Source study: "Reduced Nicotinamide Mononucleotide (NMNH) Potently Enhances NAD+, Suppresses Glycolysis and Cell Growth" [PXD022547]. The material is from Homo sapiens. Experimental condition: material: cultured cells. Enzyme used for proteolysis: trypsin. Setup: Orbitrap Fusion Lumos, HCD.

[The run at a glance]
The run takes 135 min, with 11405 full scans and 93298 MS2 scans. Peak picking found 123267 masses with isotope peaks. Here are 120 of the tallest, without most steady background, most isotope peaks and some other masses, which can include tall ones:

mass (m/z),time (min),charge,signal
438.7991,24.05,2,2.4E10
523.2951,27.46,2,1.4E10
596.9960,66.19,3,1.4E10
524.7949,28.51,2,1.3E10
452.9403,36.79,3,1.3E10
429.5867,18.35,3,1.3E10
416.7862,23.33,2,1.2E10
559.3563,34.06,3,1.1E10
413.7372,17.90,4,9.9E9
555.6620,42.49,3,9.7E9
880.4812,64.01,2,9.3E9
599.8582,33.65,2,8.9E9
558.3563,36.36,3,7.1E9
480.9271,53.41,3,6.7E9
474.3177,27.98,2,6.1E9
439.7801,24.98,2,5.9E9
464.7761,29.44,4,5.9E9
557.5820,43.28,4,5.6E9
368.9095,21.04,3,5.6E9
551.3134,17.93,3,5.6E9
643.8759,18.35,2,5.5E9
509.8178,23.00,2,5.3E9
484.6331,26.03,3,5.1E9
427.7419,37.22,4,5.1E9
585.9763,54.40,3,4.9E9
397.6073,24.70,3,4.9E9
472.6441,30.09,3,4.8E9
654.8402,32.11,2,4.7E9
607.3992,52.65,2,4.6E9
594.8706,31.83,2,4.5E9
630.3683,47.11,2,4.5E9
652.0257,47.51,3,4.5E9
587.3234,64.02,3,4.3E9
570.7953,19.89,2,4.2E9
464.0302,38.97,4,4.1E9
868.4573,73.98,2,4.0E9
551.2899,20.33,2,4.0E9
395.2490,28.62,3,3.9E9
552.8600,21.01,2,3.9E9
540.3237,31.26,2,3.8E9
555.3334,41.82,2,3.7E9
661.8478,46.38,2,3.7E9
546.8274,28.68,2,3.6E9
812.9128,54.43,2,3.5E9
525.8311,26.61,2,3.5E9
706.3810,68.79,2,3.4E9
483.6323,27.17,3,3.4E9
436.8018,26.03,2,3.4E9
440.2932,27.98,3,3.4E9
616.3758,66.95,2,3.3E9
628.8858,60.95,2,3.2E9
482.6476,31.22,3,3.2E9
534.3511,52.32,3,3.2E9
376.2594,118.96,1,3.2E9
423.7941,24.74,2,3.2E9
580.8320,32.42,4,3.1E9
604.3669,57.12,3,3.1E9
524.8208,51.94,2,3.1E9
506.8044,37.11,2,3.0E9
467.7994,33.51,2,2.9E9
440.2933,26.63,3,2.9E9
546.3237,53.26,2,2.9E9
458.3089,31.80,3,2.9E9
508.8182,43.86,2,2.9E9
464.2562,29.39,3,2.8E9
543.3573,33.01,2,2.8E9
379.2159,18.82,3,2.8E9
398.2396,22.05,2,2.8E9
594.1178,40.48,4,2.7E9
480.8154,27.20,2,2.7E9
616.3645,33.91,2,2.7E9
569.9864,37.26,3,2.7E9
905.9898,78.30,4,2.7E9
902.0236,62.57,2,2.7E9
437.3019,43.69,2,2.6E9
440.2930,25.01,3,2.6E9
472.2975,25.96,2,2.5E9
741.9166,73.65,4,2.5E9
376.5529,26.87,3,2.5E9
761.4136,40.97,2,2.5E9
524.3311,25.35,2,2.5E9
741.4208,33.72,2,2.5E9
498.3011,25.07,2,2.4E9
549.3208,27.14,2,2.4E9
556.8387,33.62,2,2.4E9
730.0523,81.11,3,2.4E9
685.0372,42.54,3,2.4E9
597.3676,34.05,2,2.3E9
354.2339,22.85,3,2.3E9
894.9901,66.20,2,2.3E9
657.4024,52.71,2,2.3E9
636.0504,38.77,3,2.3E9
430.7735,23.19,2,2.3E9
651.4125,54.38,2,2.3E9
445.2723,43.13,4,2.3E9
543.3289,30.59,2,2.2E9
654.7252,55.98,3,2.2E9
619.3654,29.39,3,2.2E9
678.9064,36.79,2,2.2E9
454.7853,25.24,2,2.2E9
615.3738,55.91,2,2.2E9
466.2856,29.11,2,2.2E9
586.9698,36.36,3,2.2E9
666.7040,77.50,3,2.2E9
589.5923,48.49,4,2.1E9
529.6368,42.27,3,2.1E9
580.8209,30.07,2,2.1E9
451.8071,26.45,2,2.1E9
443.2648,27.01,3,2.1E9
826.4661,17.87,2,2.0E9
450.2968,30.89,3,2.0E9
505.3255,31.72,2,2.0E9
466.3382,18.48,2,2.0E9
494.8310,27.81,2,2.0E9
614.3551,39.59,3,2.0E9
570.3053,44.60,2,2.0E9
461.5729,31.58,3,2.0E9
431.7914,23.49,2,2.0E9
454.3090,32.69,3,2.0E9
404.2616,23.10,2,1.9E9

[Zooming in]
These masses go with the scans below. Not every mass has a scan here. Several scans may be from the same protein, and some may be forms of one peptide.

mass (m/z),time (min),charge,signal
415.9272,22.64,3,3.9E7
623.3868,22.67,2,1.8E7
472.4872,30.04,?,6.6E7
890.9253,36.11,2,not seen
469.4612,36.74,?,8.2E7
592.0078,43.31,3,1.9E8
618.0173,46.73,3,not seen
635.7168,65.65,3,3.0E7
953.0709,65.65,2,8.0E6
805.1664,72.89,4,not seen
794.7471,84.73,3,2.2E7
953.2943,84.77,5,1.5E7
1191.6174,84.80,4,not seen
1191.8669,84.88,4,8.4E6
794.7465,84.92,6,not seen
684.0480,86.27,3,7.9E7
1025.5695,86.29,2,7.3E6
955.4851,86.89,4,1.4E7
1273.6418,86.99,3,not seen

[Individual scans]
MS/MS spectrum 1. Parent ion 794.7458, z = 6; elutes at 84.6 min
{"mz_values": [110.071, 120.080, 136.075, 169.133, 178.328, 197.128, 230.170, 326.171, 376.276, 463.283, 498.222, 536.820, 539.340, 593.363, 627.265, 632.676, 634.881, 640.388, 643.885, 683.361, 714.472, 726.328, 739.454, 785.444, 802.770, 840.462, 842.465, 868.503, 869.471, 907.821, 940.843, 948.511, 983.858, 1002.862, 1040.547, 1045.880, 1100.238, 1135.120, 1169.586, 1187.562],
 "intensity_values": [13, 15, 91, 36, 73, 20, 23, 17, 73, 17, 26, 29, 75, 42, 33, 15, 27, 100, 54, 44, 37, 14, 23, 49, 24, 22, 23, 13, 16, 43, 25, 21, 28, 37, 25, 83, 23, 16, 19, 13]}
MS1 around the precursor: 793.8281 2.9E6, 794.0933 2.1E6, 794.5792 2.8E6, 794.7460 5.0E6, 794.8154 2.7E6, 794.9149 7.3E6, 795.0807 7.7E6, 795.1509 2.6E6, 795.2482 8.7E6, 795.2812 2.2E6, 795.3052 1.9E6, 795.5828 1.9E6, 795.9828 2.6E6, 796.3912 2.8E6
Fragment matches:
m/z 376.276: y(1)
m/z 539.340: y(2)
m/z 640.388: y(3)
m/z 739.454: y(4)
m/z 868.503: y(5)
m/z 1040.547: y(7)
m/z 1169.586: y(8)
m/z 683.361: y(10)^2+
m/z 463.283: b(5)^2+
m/z 536.820: b(6)^2+
m/z 593.363: b(7)^2+
m/z 643.885: b(8)^2+
m/z 785.444: b(11)^2+
m/z 842.465: b(13)^2+
m/z 948.511: b(15)^2+
m/z 632.676: b(15)^3+
m/z 1135.120: b(18)^2+
m/z 802.770: b(19)^3+
m/z 840.462: b(20)^3+
m/z 869.471: b(21)^3+
m/z 907.821: b(22)^3+
m/z 940.843: b(23)^3+
m/z 983.858: b(24)^3+
m/z 1002.862: b(25)^3+
m/z 1045.880: b(26)^3+
m/z 1100.238: b(27)^3+
m/z 634.881: b(8)-H2O^2+
m/z 169.133: internal VP-CO
m/z 197.128: internal VP
m/z 326.171: internal PDI
m/z 498.222: internal PVEGD
m/z 627.265: internal PVEGDE
m/z 110.071: imm. H
m/z 120.080: imm. F
m/z 136.075: imm. Y
m/z 230.170: whole tag
Suggested sequence: (tmt)-SK(tmt)GHGFITPADGGPDIFLHISDVEGEYVPVEGDEVTYK(tmt) at M+1
Conf.: very high, 99%

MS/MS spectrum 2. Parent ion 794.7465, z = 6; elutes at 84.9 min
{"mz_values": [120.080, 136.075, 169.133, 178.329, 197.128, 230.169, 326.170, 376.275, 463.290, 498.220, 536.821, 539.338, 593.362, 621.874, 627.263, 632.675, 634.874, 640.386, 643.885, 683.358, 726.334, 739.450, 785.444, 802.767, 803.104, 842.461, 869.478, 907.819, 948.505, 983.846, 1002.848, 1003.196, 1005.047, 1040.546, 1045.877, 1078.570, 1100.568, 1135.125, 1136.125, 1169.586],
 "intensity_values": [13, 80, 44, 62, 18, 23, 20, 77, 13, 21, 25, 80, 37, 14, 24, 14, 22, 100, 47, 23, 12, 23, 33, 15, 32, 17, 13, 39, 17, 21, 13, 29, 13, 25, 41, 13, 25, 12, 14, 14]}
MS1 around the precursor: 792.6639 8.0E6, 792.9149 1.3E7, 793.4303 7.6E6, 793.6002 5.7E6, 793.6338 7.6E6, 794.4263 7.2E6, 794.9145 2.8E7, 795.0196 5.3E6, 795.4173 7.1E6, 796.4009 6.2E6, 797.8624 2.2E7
Fragment matches:
m/z 376.275: y(1)
m/z 539.338: y(2)
m/z 640.386: y(3)
m/z 739.450: y(4)
m/z 1040.546: y(7)
m/z 1169.586: y(8)
m/z 683.358: y(10)^2+
m/z 463.290: b(5)^2+
m/z 536.821: b(6)^2+
m/z 593.362: b(7)^2+
m/z 643.885: b(8)^2+
m/z 785.444: b(11)^2+
m/z 842.461: b(13)^2+
m/z 948.505: b(15)^2+
m/z 632.675: b(15)^3+
m/z 1005.047: b(16)^2+
m/z 1078.570: b(17)^2+
m/z 1135.125: b(18)^2+
m/z 802.767: b(19)^3+
m/z 869.478: b(21)^3+
m/z 907.819: b(22)^3+
m/z 983.846: b(24)^3+
m/z 1045.877: b(26)^3+
m/z 634.874: b(8)-H2O^2+
m/z 169.133: internal VP-CO
m/z 197.128: internal VP
m/z 326.170: internal PDI
m/z 498.220: internal PVEGD
m/z 627.263: internal PVEGDE
m/z 120.080: imm. F
m/z 136.075: imm. Y
m/z 230.169: whole tag
m/z 803.104: b(19)^3+ 13C
Suggested sequence: (tmt)-SK(tmt)GHGFITPADGGPDIFLHISDVEGEYVPVEGDEVTYK(tmt) at M+1
Conf.: very high, 99%

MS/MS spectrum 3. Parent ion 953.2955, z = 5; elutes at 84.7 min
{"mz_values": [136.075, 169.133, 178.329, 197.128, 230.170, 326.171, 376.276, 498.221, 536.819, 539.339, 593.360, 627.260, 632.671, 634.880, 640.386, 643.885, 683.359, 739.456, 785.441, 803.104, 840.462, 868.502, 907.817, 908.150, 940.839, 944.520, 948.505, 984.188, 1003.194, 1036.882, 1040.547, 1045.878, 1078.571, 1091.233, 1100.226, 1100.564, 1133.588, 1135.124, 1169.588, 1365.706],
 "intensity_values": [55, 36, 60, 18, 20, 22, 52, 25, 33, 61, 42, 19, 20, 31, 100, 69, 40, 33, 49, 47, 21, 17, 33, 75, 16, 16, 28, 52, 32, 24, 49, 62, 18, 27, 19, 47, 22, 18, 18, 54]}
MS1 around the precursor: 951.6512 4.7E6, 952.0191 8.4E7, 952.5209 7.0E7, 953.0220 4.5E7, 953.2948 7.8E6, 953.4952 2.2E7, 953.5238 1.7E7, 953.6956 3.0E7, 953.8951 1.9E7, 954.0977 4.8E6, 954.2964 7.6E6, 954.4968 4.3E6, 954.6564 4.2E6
Fragment matches:
m/z 376.276: y(1)
m/z 539.339: y(2)
m/z 640.386: y(3)
m/z 739.456: y(4)
m/z 868.502: y(5)
m/z 1040.547: y(7)
m/z 1169.588: y(8)
m/z 1365.706: y(10)
m/z 683.359: y(10)^2+
m/z 536.819: b(6)^2+
m/z 593.360: b(7)^2+
m/z 643.885: b(8)^2+
m/z 785.441: b(11)^2+
m/z 948.505: b(15)^2+
m/z 632.671: b(15)^3+
m/z 1078.571: b(17)^2+
m/z 1135.124: b(18)^2+
m/z 840.462: b(20)^3+
m/z 907.817: b(22)^3+
m/z 940.839: b(23)^3+
m/z 1045.878: b(26)^3+
m/z 1100.226: b(27)^3+
m/z 634.880: b(8)-H2O^2+
m/z 169.133: internal VP-CO
m/z 197.128: internal VP
m/z 326.171: internal PDI
m/z 498.221: internal PVEGD
m/z 627.260: internal PVEGDE
m/z 136.075: imm. Y
m/z 230.170: whole tag
m/z 908.150: b(22)^3+ 13C
m/z 1100.564: b(27)^3+ 13C
Suggested sequence: (tmt)-SK(tmt)GHGFITPADGGPDIFLHISDVEGEYVPVEGDEVTYK(tmt)
Conf.: very high, 99%

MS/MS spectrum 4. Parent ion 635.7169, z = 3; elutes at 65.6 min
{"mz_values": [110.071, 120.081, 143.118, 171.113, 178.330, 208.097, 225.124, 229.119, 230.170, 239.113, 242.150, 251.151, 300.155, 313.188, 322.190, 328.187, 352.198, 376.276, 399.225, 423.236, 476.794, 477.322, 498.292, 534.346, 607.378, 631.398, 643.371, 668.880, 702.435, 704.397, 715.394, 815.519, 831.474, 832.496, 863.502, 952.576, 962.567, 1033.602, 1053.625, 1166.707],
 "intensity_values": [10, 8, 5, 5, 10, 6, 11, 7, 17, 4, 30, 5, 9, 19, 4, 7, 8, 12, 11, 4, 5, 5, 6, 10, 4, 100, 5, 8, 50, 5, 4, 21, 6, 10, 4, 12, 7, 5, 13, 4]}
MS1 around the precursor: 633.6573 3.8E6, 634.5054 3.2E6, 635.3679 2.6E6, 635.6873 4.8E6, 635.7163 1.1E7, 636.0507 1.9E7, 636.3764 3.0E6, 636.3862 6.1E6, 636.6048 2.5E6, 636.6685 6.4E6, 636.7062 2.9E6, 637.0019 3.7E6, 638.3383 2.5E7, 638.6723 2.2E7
Fragment matches:
m/z 376.276: y(1)
m/z 477.322: y(2)
m/z 534.346: y(3)
m/z 631.398: y(4)
m/z 702.435: y(5)
m/z 815.519: y(6)
m/z 952.576: y(7)
m/z 476.794: y(7)^2+
m/z 1053.625: y(8)
m/z 1166.707: y(9)
m/z 832.496: y(14)^2+
m/z 242.150: b(2)
m/z 313.188: b(3)
m/z 225.124: b(2)-NH3
m/z 143.118: internal AV-CO
m/z 171.113: internal AV
m/z 229.119: internal VE
m/z 239.113: internal TH
m/z 251.151: internal HL
m/z 300.155: internal AVE
m/z 322.190: internal HLA
m/z 328.187: internal VEV
m/z 352.198: internal ITH
m/z 399.225: internal AVEV
m/z 423.236: internal THLA
m/z 110.071: imm. H
m/z 230.170: whole tag
Suggested sequence: LQAVEVVITHLAPGTK(tmt)
Conf.: very high, 99%

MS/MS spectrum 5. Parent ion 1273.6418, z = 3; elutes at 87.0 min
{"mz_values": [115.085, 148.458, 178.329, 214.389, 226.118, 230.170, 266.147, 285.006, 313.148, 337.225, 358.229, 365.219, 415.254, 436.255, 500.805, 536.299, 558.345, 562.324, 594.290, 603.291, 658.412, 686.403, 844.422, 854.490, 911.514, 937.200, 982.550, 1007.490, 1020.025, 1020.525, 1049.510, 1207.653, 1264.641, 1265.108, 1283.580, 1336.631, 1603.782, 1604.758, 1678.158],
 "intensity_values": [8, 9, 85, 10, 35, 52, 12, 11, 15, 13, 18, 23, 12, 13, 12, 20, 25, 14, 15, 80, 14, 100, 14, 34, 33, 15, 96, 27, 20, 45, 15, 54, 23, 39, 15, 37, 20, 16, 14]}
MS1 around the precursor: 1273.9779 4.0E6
Fragment matches:
m/z 603.291: y(5)
m/z 844.422: y(7)
m/z 1007.490: y(8)
m/z 1336.631: y(11)
m/z 1603.782: y(14)
m/z 1020.025: y(19)^2+
m/z 558.345: b(4)
m/z 686.403: b(5)
m/z 854.490: b(7)
m/z 911.514: b(8)
m/z 982.550: b(9)
m/z 1207.653: b(11)
m/z 226.118: internal QP
m/z 266.147: internal PPA
m/z 313.148: internal PQS
m/z 365.219: internal PPAV
m/z 436.255: internal PPAVA
m/z 230.170: whole tag
m/z 1020.525: y(19)^2+ 13C
Suggested sequence: (tmt)-GSIAQPAGAPQPQSTC(cam)PPAVAGPLPTMYQIPEMAR
Conf.: high, 90%

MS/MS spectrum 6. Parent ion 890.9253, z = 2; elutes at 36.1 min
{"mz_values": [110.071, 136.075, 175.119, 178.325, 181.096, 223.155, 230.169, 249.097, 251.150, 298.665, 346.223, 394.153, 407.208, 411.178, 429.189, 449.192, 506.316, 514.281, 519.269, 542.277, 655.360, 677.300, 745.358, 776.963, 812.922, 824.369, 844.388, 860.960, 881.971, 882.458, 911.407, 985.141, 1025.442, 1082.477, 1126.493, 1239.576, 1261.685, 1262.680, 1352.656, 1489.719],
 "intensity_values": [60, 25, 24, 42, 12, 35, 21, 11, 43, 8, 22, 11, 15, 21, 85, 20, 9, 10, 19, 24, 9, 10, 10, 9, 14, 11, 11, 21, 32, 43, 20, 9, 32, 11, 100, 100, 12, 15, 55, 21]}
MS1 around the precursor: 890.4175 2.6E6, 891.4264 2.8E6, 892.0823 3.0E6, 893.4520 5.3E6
Fragment matches:
m/z 175.119: y(1)
m/z 449.192: y(3)
m/z 677.300: y(5)
m/z 824.369: y(6)
m/z 911.407: y(7)
m/z 1025.442: y(8)
m/z 1126.493: y(9)
m/z 1239.576: y(10)
m/z 1352.656: y(11)
m/z 1489.719: y(12)
m/z 745.358: y(12)^2+
m/z 429.189: b(3)
m/z 542.277: b(4)
m/z 655.360: b(5)
m/z 411.178: b(3)-H2O
m/z 223.155: internal HL-CO
m/z 251.150: internal HL
m/z 110.071: imm. H
m/z 136.075: imm. Y
Suggested sequence: YQHLITNSFVEC(cam)NR
Conf.: very high, 99%

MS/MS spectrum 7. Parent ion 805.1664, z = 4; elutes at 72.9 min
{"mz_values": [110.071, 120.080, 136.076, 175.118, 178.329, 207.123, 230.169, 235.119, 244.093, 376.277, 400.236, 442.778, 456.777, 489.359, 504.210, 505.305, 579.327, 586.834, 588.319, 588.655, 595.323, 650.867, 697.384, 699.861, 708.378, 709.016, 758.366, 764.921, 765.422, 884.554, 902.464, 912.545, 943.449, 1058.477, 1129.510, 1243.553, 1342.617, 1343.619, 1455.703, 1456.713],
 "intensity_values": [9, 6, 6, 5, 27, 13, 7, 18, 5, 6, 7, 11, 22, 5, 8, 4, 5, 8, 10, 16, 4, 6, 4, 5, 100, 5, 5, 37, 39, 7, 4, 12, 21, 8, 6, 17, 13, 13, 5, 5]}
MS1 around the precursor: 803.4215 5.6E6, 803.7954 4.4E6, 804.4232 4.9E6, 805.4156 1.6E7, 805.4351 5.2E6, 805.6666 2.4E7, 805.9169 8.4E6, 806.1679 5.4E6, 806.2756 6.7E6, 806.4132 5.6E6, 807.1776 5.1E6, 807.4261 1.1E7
Fragment matches:
m/z 175.118: y(1)
m/z 758.366: y(5)
m/z 943.449: y(7)
m/z 1058.477: y(8)
m/z 1129.510: y(9)
m/z 1243.553: y(10)
m/z 1342.617: y(11)
m/z 1455.703: y(12)
m/z 400.236: b(5)^2+
m/z 912.545: b(6)
m/z 456.777: b(6)^2+
m/z 505.305: b(7)^2+
m/z 586.834: b(8)^2+
m/z 650.867: b(9)^2+
m/z 708.378: b(10)^2+
m/z 764.921: b(11)^2+
m/z 588.319: b(13)^3+
m/z 699.861: b(10)-NH3^2+
m/z 884.554: a(6)
m/z 207.123: internal PH-CO
m/z 235.119: internal PH
m/z 244.093: internal QD
m/z 504.210: internal PYQD
m/z 110.071: imm. H
m/z 120.080: imm. F
m/z 136.076: imm. Y
m/z 230.169: whole tag
m/z 588.655: b(13)^3+ 13C
m/z 765.422: b(11)^2+ 13C
m/z 1343.619: y(11) 13C
m/z 1456.713: y(12) 13C
Suggested sequence: (tmt)-RTPQSIPYQDLPHLVNADGQYLFC(cam)R
Conf.: very high, 99%

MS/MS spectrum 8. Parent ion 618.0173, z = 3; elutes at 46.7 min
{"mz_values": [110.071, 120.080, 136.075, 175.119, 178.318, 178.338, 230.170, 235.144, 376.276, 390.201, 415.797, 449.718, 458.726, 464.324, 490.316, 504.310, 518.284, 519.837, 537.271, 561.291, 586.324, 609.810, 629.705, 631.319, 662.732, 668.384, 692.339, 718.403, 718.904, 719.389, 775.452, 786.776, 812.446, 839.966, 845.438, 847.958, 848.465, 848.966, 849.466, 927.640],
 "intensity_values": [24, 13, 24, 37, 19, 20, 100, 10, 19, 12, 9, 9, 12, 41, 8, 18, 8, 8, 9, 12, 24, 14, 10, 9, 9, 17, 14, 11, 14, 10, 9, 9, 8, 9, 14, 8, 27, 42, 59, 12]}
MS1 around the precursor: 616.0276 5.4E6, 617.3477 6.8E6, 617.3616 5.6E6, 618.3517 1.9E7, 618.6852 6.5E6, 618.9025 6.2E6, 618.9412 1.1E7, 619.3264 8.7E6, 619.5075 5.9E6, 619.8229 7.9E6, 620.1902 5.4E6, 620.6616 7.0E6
Fragment matches:
m/z 175.119: y(1)
m/z 845.438: y(7)
m/z 390.201: b(1)
m/z 537.271: b(2)
m/z 504.310: b(4)^2+
m/z 718.403: b(8)^2+
m/z 120.080: imm. F
m/z 230.170: whole tag
m/z 718.904: b(8)^2+ 13C
Suggested sequence: (tmt)-C(cam)FIK(tmt)PTETLER
Conf.: very high, 99%

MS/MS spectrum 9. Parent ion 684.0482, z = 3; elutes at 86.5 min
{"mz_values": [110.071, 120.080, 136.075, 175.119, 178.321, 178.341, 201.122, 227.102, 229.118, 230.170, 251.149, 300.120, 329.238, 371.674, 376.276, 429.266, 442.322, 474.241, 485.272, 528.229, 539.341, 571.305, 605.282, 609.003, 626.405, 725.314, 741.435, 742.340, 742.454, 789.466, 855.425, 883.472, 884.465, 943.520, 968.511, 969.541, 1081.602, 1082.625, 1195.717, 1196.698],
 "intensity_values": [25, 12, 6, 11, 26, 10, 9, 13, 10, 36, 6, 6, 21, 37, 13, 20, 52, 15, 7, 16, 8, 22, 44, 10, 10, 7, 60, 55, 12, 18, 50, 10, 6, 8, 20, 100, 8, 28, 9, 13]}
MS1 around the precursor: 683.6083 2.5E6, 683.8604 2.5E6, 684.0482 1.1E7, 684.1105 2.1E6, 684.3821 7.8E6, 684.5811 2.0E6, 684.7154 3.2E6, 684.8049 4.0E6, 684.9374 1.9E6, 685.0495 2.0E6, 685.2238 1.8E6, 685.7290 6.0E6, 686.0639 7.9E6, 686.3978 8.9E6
Fragment matches:
m/z 175.119: y(1)
m/z 474.241: y(4)
m/z 605.282: y(5)
m/z 742.340: y(6)
m/z 371.674: y(6)^2+
m/z 855.425: y(7)
m/z 968.511: y(8)
m/z 1081.602: y(9)
m/z 329.238: b(1)
m/z 442.322: b(2)
m/z 626.405: b(4)
m/z 741.435: b(5)
m/z 969.541: b(7)
m/z 1082.625: b(8)
m/z 1195.717: b(9)
m/z 725.314: y(6)-NH3
m/z 201.122: internal DL-CO
m/z 229.118: internal DL
m/z 251.149: internal LH
m/z 300.120: internal PSD
m/z 528.229: internal PSDLD
m/z 110.071: imm. H
m/z 230.170: whole tag
Suggested sequence: (tmt)-VLPSDLDLLLHMNNAR
Conf.: very high, 99%

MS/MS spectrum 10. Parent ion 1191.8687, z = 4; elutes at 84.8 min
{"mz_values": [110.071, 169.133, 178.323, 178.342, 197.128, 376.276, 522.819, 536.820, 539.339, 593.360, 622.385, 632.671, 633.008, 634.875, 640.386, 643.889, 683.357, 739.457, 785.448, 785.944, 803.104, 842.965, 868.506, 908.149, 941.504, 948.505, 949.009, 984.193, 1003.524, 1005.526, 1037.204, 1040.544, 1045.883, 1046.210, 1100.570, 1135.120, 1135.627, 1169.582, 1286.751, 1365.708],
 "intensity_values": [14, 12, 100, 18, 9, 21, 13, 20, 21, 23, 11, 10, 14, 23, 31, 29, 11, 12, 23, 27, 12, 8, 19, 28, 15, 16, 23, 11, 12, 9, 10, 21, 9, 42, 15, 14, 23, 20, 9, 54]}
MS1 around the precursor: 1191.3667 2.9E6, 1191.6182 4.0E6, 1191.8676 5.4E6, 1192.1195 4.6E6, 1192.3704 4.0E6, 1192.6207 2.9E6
Fragment matches:
m/z 376.276: y(1)
m/z 539.339: y(2)
m/z 640.386: y(3)
m/z 739.457: y(4)
m/z 868.506: y(5)
m/z 1040.544: y(7)
m/z 1169.582: y(8)
m/z 1365.708: y(10)
m/z 683.357: y(10)^2+
m/z 536.820: b(6)^2+
m/z 593.360: b(7)^2+
m/z 1286.751: b(8)
m/z 643.889: b(8)^2+
m/z 785.448: b(11)^2+
m/z 948.505: b(15)^2+
m/z 632.671: b(15)^3+
m/z 1135.120: b(18)^2+
m/z 1045.883: b(26)^3+
m/z 634.875: b(8)-H2O^2+
m/z 169.133: internal VP-CO
m/z 197.128: internal VP
m/z 110.071: imm. H
m/z 633.008: b(15)^3+ 13C
m/z 785.944: b(11)^2+ 13C
m/z 949.009: b(15)^2+ 13C
m/z 1046.210: b(26)^3+ 13C
m/z 1135.627: b(18)^2+ 13C
Suggested sequence: (tmt)-SK(tmt)GHGFITPADGGPDIFLHISDVEGEYVPVEGDEVTYK(tmt) at M+2
Conf.: high, 90%

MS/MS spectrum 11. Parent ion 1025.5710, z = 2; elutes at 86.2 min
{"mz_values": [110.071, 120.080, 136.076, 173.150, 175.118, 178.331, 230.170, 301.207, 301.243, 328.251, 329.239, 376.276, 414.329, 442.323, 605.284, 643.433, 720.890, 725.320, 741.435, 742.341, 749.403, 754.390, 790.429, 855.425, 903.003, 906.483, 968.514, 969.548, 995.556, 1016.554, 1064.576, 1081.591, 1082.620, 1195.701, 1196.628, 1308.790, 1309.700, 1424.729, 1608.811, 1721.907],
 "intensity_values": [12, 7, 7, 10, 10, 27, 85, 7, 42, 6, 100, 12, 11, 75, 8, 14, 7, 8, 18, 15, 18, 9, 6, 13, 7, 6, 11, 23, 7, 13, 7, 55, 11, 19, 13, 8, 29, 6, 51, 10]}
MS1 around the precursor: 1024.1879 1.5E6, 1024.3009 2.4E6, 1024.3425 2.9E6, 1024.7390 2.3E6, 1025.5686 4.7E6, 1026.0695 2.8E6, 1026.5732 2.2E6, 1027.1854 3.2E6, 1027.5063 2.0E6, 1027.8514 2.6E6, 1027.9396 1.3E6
The same neutral mass as scan 9, in a different charge state and at about the same time. Shared peaks include that scan's b(8), b(9), y(1), y(5), y(6), y(7), y(8) and y(9).
Fragment matches:
m/z 175.118: y(1)
m/z 605.284: y(5)
m/z 742.341: y(6)
m/z 855.425: y(7)
m/z 968.514: y(8)
m/z 1081.591: y(9)
m/z 1196.628: y(10)
m/z 1309.700: y(11)
m/z 1424.729: y(12)
m/z 1608.811: y(14)
m/z 1721.907: y(15)
m/z 329.239: b(1)
m/z 442.323: b(2)
m/z 741.435: b(5)
m/z 969.548: b(7)
m/z 1082.620: b(8)
m/z 1195.701: b(9)
m/z 1308.790: b(10)
m/z 903.003: b(14)^2+
m/z 725.320: y(6)-NH3
m/z 1064.576: y(9)-NH3
m/z 301.243: a(1)
m/z 414.329: a(2)
m/z 1016.554: parent-H2O^2+
m/z 110.071: imm. H
m/z 230.170: whole tag
Suggested sequence: (tmt)-VLPSDLDLLLHMNNAR
Conf.: very high, 99%

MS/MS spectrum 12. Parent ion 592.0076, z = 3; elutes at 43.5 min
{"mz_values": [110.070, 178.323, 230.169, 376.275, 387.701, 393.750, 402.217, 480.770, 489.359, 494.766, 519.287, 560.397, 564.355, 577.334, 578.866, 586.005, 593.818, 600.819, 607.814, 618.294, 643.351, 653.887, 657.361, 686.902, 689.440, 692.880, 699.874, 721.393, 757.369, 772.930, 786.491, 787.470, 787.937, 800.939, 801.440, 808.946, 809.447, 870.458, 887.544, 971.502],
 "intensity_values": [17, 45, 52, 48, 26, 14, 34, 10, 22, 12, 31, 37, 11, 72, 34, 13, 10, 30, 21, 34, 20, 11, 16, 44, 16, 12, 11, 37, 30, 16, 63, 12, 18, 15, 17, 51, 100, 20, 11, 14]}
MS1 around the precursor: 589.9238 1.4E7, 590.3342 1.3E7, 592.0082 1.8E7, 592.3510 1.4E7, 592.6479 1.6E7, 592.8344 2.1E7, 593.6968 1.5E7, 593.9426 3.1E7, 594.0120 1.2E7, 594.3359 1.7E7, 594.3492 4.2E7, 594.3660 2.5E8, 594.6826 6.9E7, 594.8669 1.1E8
Fragment matches:
m/z 376.275: y(1)
m/z 489.359: y(2)
m/z 560.397: y(3)
m/z 689.440: y(4)
m/z 786.491: y(5)
m/z 393.750: y(5)^2+
m/z 887.544: y(6)
m/z 578.866: y(8)^2+
m/z 686.902: y(10)^2+
m/z 402.217: b(2)
m/z 618.294: b(4)
m/z 387.701: b(5)^2+
m/z 494.766: b(7)^2+
m/z 607.814: b(9)^2+
m/z 699.874: b(11)^2+
m/z 757.369: b(5)-NH3
m/z 870.458: b(6)-NH3
m/z 971.502: b(7)-NH3
m/z 586.005: parent-H2O^3+
m/z 230.169: whole tag
Suggested sequence: (tmt)-GDTDRLTPEALK(tmt)
Conf.: very high, 99%

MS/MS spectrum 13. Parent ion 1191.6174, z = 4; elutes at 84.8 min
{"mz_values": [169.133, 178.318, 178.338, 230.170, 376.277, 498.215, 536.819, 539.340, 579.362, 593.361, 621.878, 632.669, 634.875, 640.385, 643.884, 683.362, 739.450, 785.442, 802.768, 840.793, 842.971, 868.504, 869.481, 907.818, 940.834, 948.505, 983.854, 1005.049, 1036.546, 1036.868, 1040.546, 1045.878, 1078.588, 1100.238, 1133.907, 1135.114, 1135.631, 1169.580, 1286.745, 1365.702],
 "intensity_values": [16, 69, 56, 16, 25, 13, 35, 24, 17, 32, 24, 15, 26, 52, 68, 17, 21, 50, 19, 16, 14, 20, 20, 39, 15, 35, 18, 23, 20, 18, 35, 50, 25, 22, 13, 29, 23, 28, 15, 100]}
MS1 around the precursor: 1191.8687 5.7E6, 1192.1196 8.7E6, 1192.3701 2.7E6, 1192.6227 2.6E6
Fragment matches:
m/z 376.277: y(1)
m/z 539.340: y(2)
m/z 640.385: y(3)
m/z 739.450: y(4)
m/z 868.504: y(5)
m/z 1040.546: y(7)
m/z 1169.580: y(8)
m/z 1365.702: y(10)
m/z 683.362: y(10)^2+
m/z 536.819: b(6)^2+
m/z 593.361: b(7)^2+
m/z 1286.745: b(8)
m/z 643.884: b(8)^2+
m/z 785.442: b(11)^2+
m/z 948.505: b(15)^2+
m/z 632.669: b(15)^3+
m/z 1005.049: b(16)^2+
m/z 1078.588: b(17)^2+
m/z 1135.114: b(18)^2+
m/z 802.768: b(19)^3+
m/z 869.481: b(21)^3+
m/z 907.818: b(22)^3+
m/z 940.834: b(23)^3+
m/z 983.854: b(24)^3+
m/z 1045.878: b(26)^3+
m/z 1100.238: b(27)^3+
m/z 634.875: b(8)-H2O^2+
m/z 230.170: whole tag
Suggested sequence: (tmt)-SK(tmt)GHGFITPADGGPDIFLHISDVEGEYVPVEGDEVTYK(tmt) at M+1
Conf.: very high, 99%

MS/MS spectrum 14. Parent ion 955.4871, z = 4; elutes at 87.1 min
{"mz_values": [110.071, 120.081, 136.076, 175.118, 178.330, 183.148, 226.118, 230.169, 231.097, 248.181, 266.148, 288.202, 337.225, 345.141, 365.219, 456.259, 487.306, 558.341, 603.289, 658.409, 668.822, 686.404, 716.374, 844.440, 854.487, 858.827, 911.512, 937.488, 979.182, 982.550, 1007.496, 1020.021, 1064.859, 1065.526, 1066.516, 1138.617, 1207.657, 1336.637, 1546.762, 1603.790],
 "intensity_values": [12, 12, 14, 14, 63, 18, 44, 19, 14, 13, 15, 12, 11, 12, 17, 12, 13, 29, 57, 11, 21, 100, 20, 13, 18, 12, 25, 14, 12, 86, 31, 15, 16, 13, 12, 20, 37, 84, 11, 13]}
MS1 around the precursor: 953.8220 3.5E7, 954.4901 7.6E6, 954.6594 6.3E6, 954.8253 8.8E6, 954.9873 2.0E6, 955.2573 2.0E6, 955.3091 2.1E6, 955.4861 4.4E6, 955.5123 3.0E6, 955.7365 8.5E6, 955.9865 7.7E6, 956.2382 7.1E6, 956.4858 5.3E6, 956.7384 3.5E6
The same neutral mass as scan 5, in a different charge state and at about the same time. Recurring here: scan 5's b(9), b(11), y(5), y(7), y(8), y(11), y(14) and y(19)^2+.
Fragment matches:
m/z 175.118: y(1)
m/z 603.289: y(5)
m/z 716.374: y(6)
m/z 844.440: y(7)
m/z 1007.496: y(8)
m/z 1336.637: y(11)
m/z 668.822: y(11)^2+
m/z 1546.762: y(13)
m/z 1603.790: y(14)
m/z 1020.021: y(19)^2+
m/z 487.306: b(3)
m/z 558.341: b(4)
m/z 686.404: b(5)
m/z 854.487: b(7)
m/z 911.512: b(8)
m/z 982.550: b(9)
m/z 1207.657: b(11)
m/z 658.409: a(5)
m/z 226.118: internal QP
m/z 266.148: internal PPA
m/z 365.219: internal PPAV
m/z 136.076: imm. Y
m/z 230.169: whole tag
Suggested sequence: (tmt)-GSIAQPAGAPQPQSTC(cam)PPAVAGPLPTMYQIPEMAR
Conf.: high, 90%

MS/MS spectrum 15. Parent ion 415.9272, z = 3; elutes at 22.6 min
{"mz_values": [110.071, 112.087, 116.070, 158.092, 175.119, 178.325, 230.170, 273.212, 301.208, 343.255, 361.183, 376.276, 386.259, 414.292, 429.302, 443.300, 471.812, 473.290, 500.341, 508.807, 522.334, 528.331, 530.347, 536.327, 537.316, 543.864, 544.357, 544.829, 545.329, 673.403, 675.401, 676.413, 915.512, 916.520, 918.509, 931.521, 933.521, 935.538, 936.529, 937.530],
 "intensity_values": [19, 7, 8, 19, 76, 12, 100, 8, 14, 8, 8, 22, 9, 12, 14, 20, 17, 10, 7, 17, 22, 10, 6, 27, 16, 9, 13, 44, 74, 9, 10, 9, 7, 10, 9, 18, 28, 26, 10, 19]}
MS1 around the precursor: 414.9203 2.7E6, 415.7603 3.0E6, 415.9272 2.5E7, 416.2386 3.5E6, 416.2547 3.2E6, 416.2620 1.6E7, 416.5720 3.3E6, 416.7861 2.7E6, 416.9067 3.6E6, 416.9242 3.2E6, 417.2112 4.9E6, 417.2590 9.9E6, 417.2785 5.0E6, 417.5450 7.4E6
Fragment matches:
m/z 175.119: y(1)
m/z 361.183: y(3)
m/z 473.290: y(6)^2+
m/z 301.208: b(1)
m/z 528.331: b(3)
m/z 443.300: b(4)^2+
m/z 471.812: b(5)^2+
m/z 536.327: b(6)^2+
m/z 158.092: y(1)-NH3
m/z 273.212: a(1)
m/z 500.341: a(3)
m/z 112.087: imm. R-NH3
m/z 230.170: whole tag
Suggested sequence: (tmt)-ANIK(tmt)GER
Conf.: high, 90%

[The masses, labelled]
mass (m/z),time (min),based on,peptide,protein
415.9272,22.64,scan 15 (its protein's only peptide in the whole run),(tmt)-ANIK(tmt)GER,USP16 (rests on one peptide)
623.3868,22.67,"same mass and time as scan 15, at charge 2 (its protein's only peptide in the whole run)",(tmt)-ANIK(tmt)GER,USP16 (rests on one peptide)
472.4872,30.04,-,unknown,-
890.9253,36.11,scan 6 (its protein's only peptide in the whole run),YQHLITNSFVEC(cam)NR,ARIH1 (rests on one peptide)
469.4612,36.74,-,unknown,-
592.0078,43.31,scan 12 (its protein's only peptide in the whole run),(tmt)-GDTDRLTPEALK(tmt),ARPIN (rests on one peptide)
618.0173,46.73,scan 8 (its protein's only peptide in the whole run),(tmt)-C(cam)FIK(tmt)PTETLER,CLEC16A (rests on one peptide)
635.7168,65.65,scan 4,LQAVEVVITHLAPGTK(tmt),CARHSP1
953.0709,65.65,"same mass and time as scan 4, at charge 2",LQAVEVVITHLAPGTK(tmt),CARHSP1
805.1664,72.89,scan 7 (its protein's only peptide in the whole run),(tmt)-RTPQSIPYQDLPHLVNADGQYLFC(cam)R,MGLL (rests on one peptide)
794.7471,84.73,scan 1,(tmt)-SK(tmt)GHGFITPADGGPDIFLHISDVEGEYVPVEGDEVTYK(tmt) at M+1,CARHSP1
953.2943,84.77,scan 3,(tmt)-SK(tmt)GHGFITPADGGPDIFLHISDVEGEYVPVEGDEVTYK(tmt),CARHSP1
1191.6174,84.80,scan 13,(tmt)-SK(tmt)GHGFITPADGGPDIFLHISDVEGEYVPVEGDEVTYK(tmt) at M+1,CARHSP1
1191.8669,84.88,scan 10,(tmt)-SK(tmt)GHGFITPADGGPDIFLHISDVEGEYVPVEGDEVTYK(tmt) at M+2,CARHSP1
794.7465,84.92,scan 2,(tmt)-SK(tmt)GHGFITPADGGPDIFLHISDVEGEYVPVEGDEVTYK(tmt) at M+1,CARHSP1
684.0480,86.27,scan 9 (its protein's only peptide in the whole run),(tmt)-VLPSDLDLLLHMNNAR,THEM6 (rests on one peptide)
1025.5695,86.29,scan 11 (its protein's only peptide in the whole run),(tmt)-VLPSDLDLLLHMNNAR,THEM6 (rests on one peptide)
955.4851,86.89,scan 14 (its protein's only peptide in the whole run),(tmt)-GSIAQPAGAPQPQSTC(cam)PPAVAGPLPTMYQIPEMAR,NOTCH2 (rests on one peptide)
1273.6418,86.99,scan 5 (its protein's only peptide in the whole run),(tmt)-GSIAQPAGAPQPQSTC(cam)PPAVAGPLPTMYQIPEMAR,NOTCH2 (rests on one peptide)

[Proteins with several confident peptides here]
- Scans 1, 2, 3, 4, 10 and 13: 2 peptides of Calcium-regulated heat-stable protein 1 (CARHSP1, Q9Y2V2). These scans cover residues 73-110 and 121-136 of its 147 residues.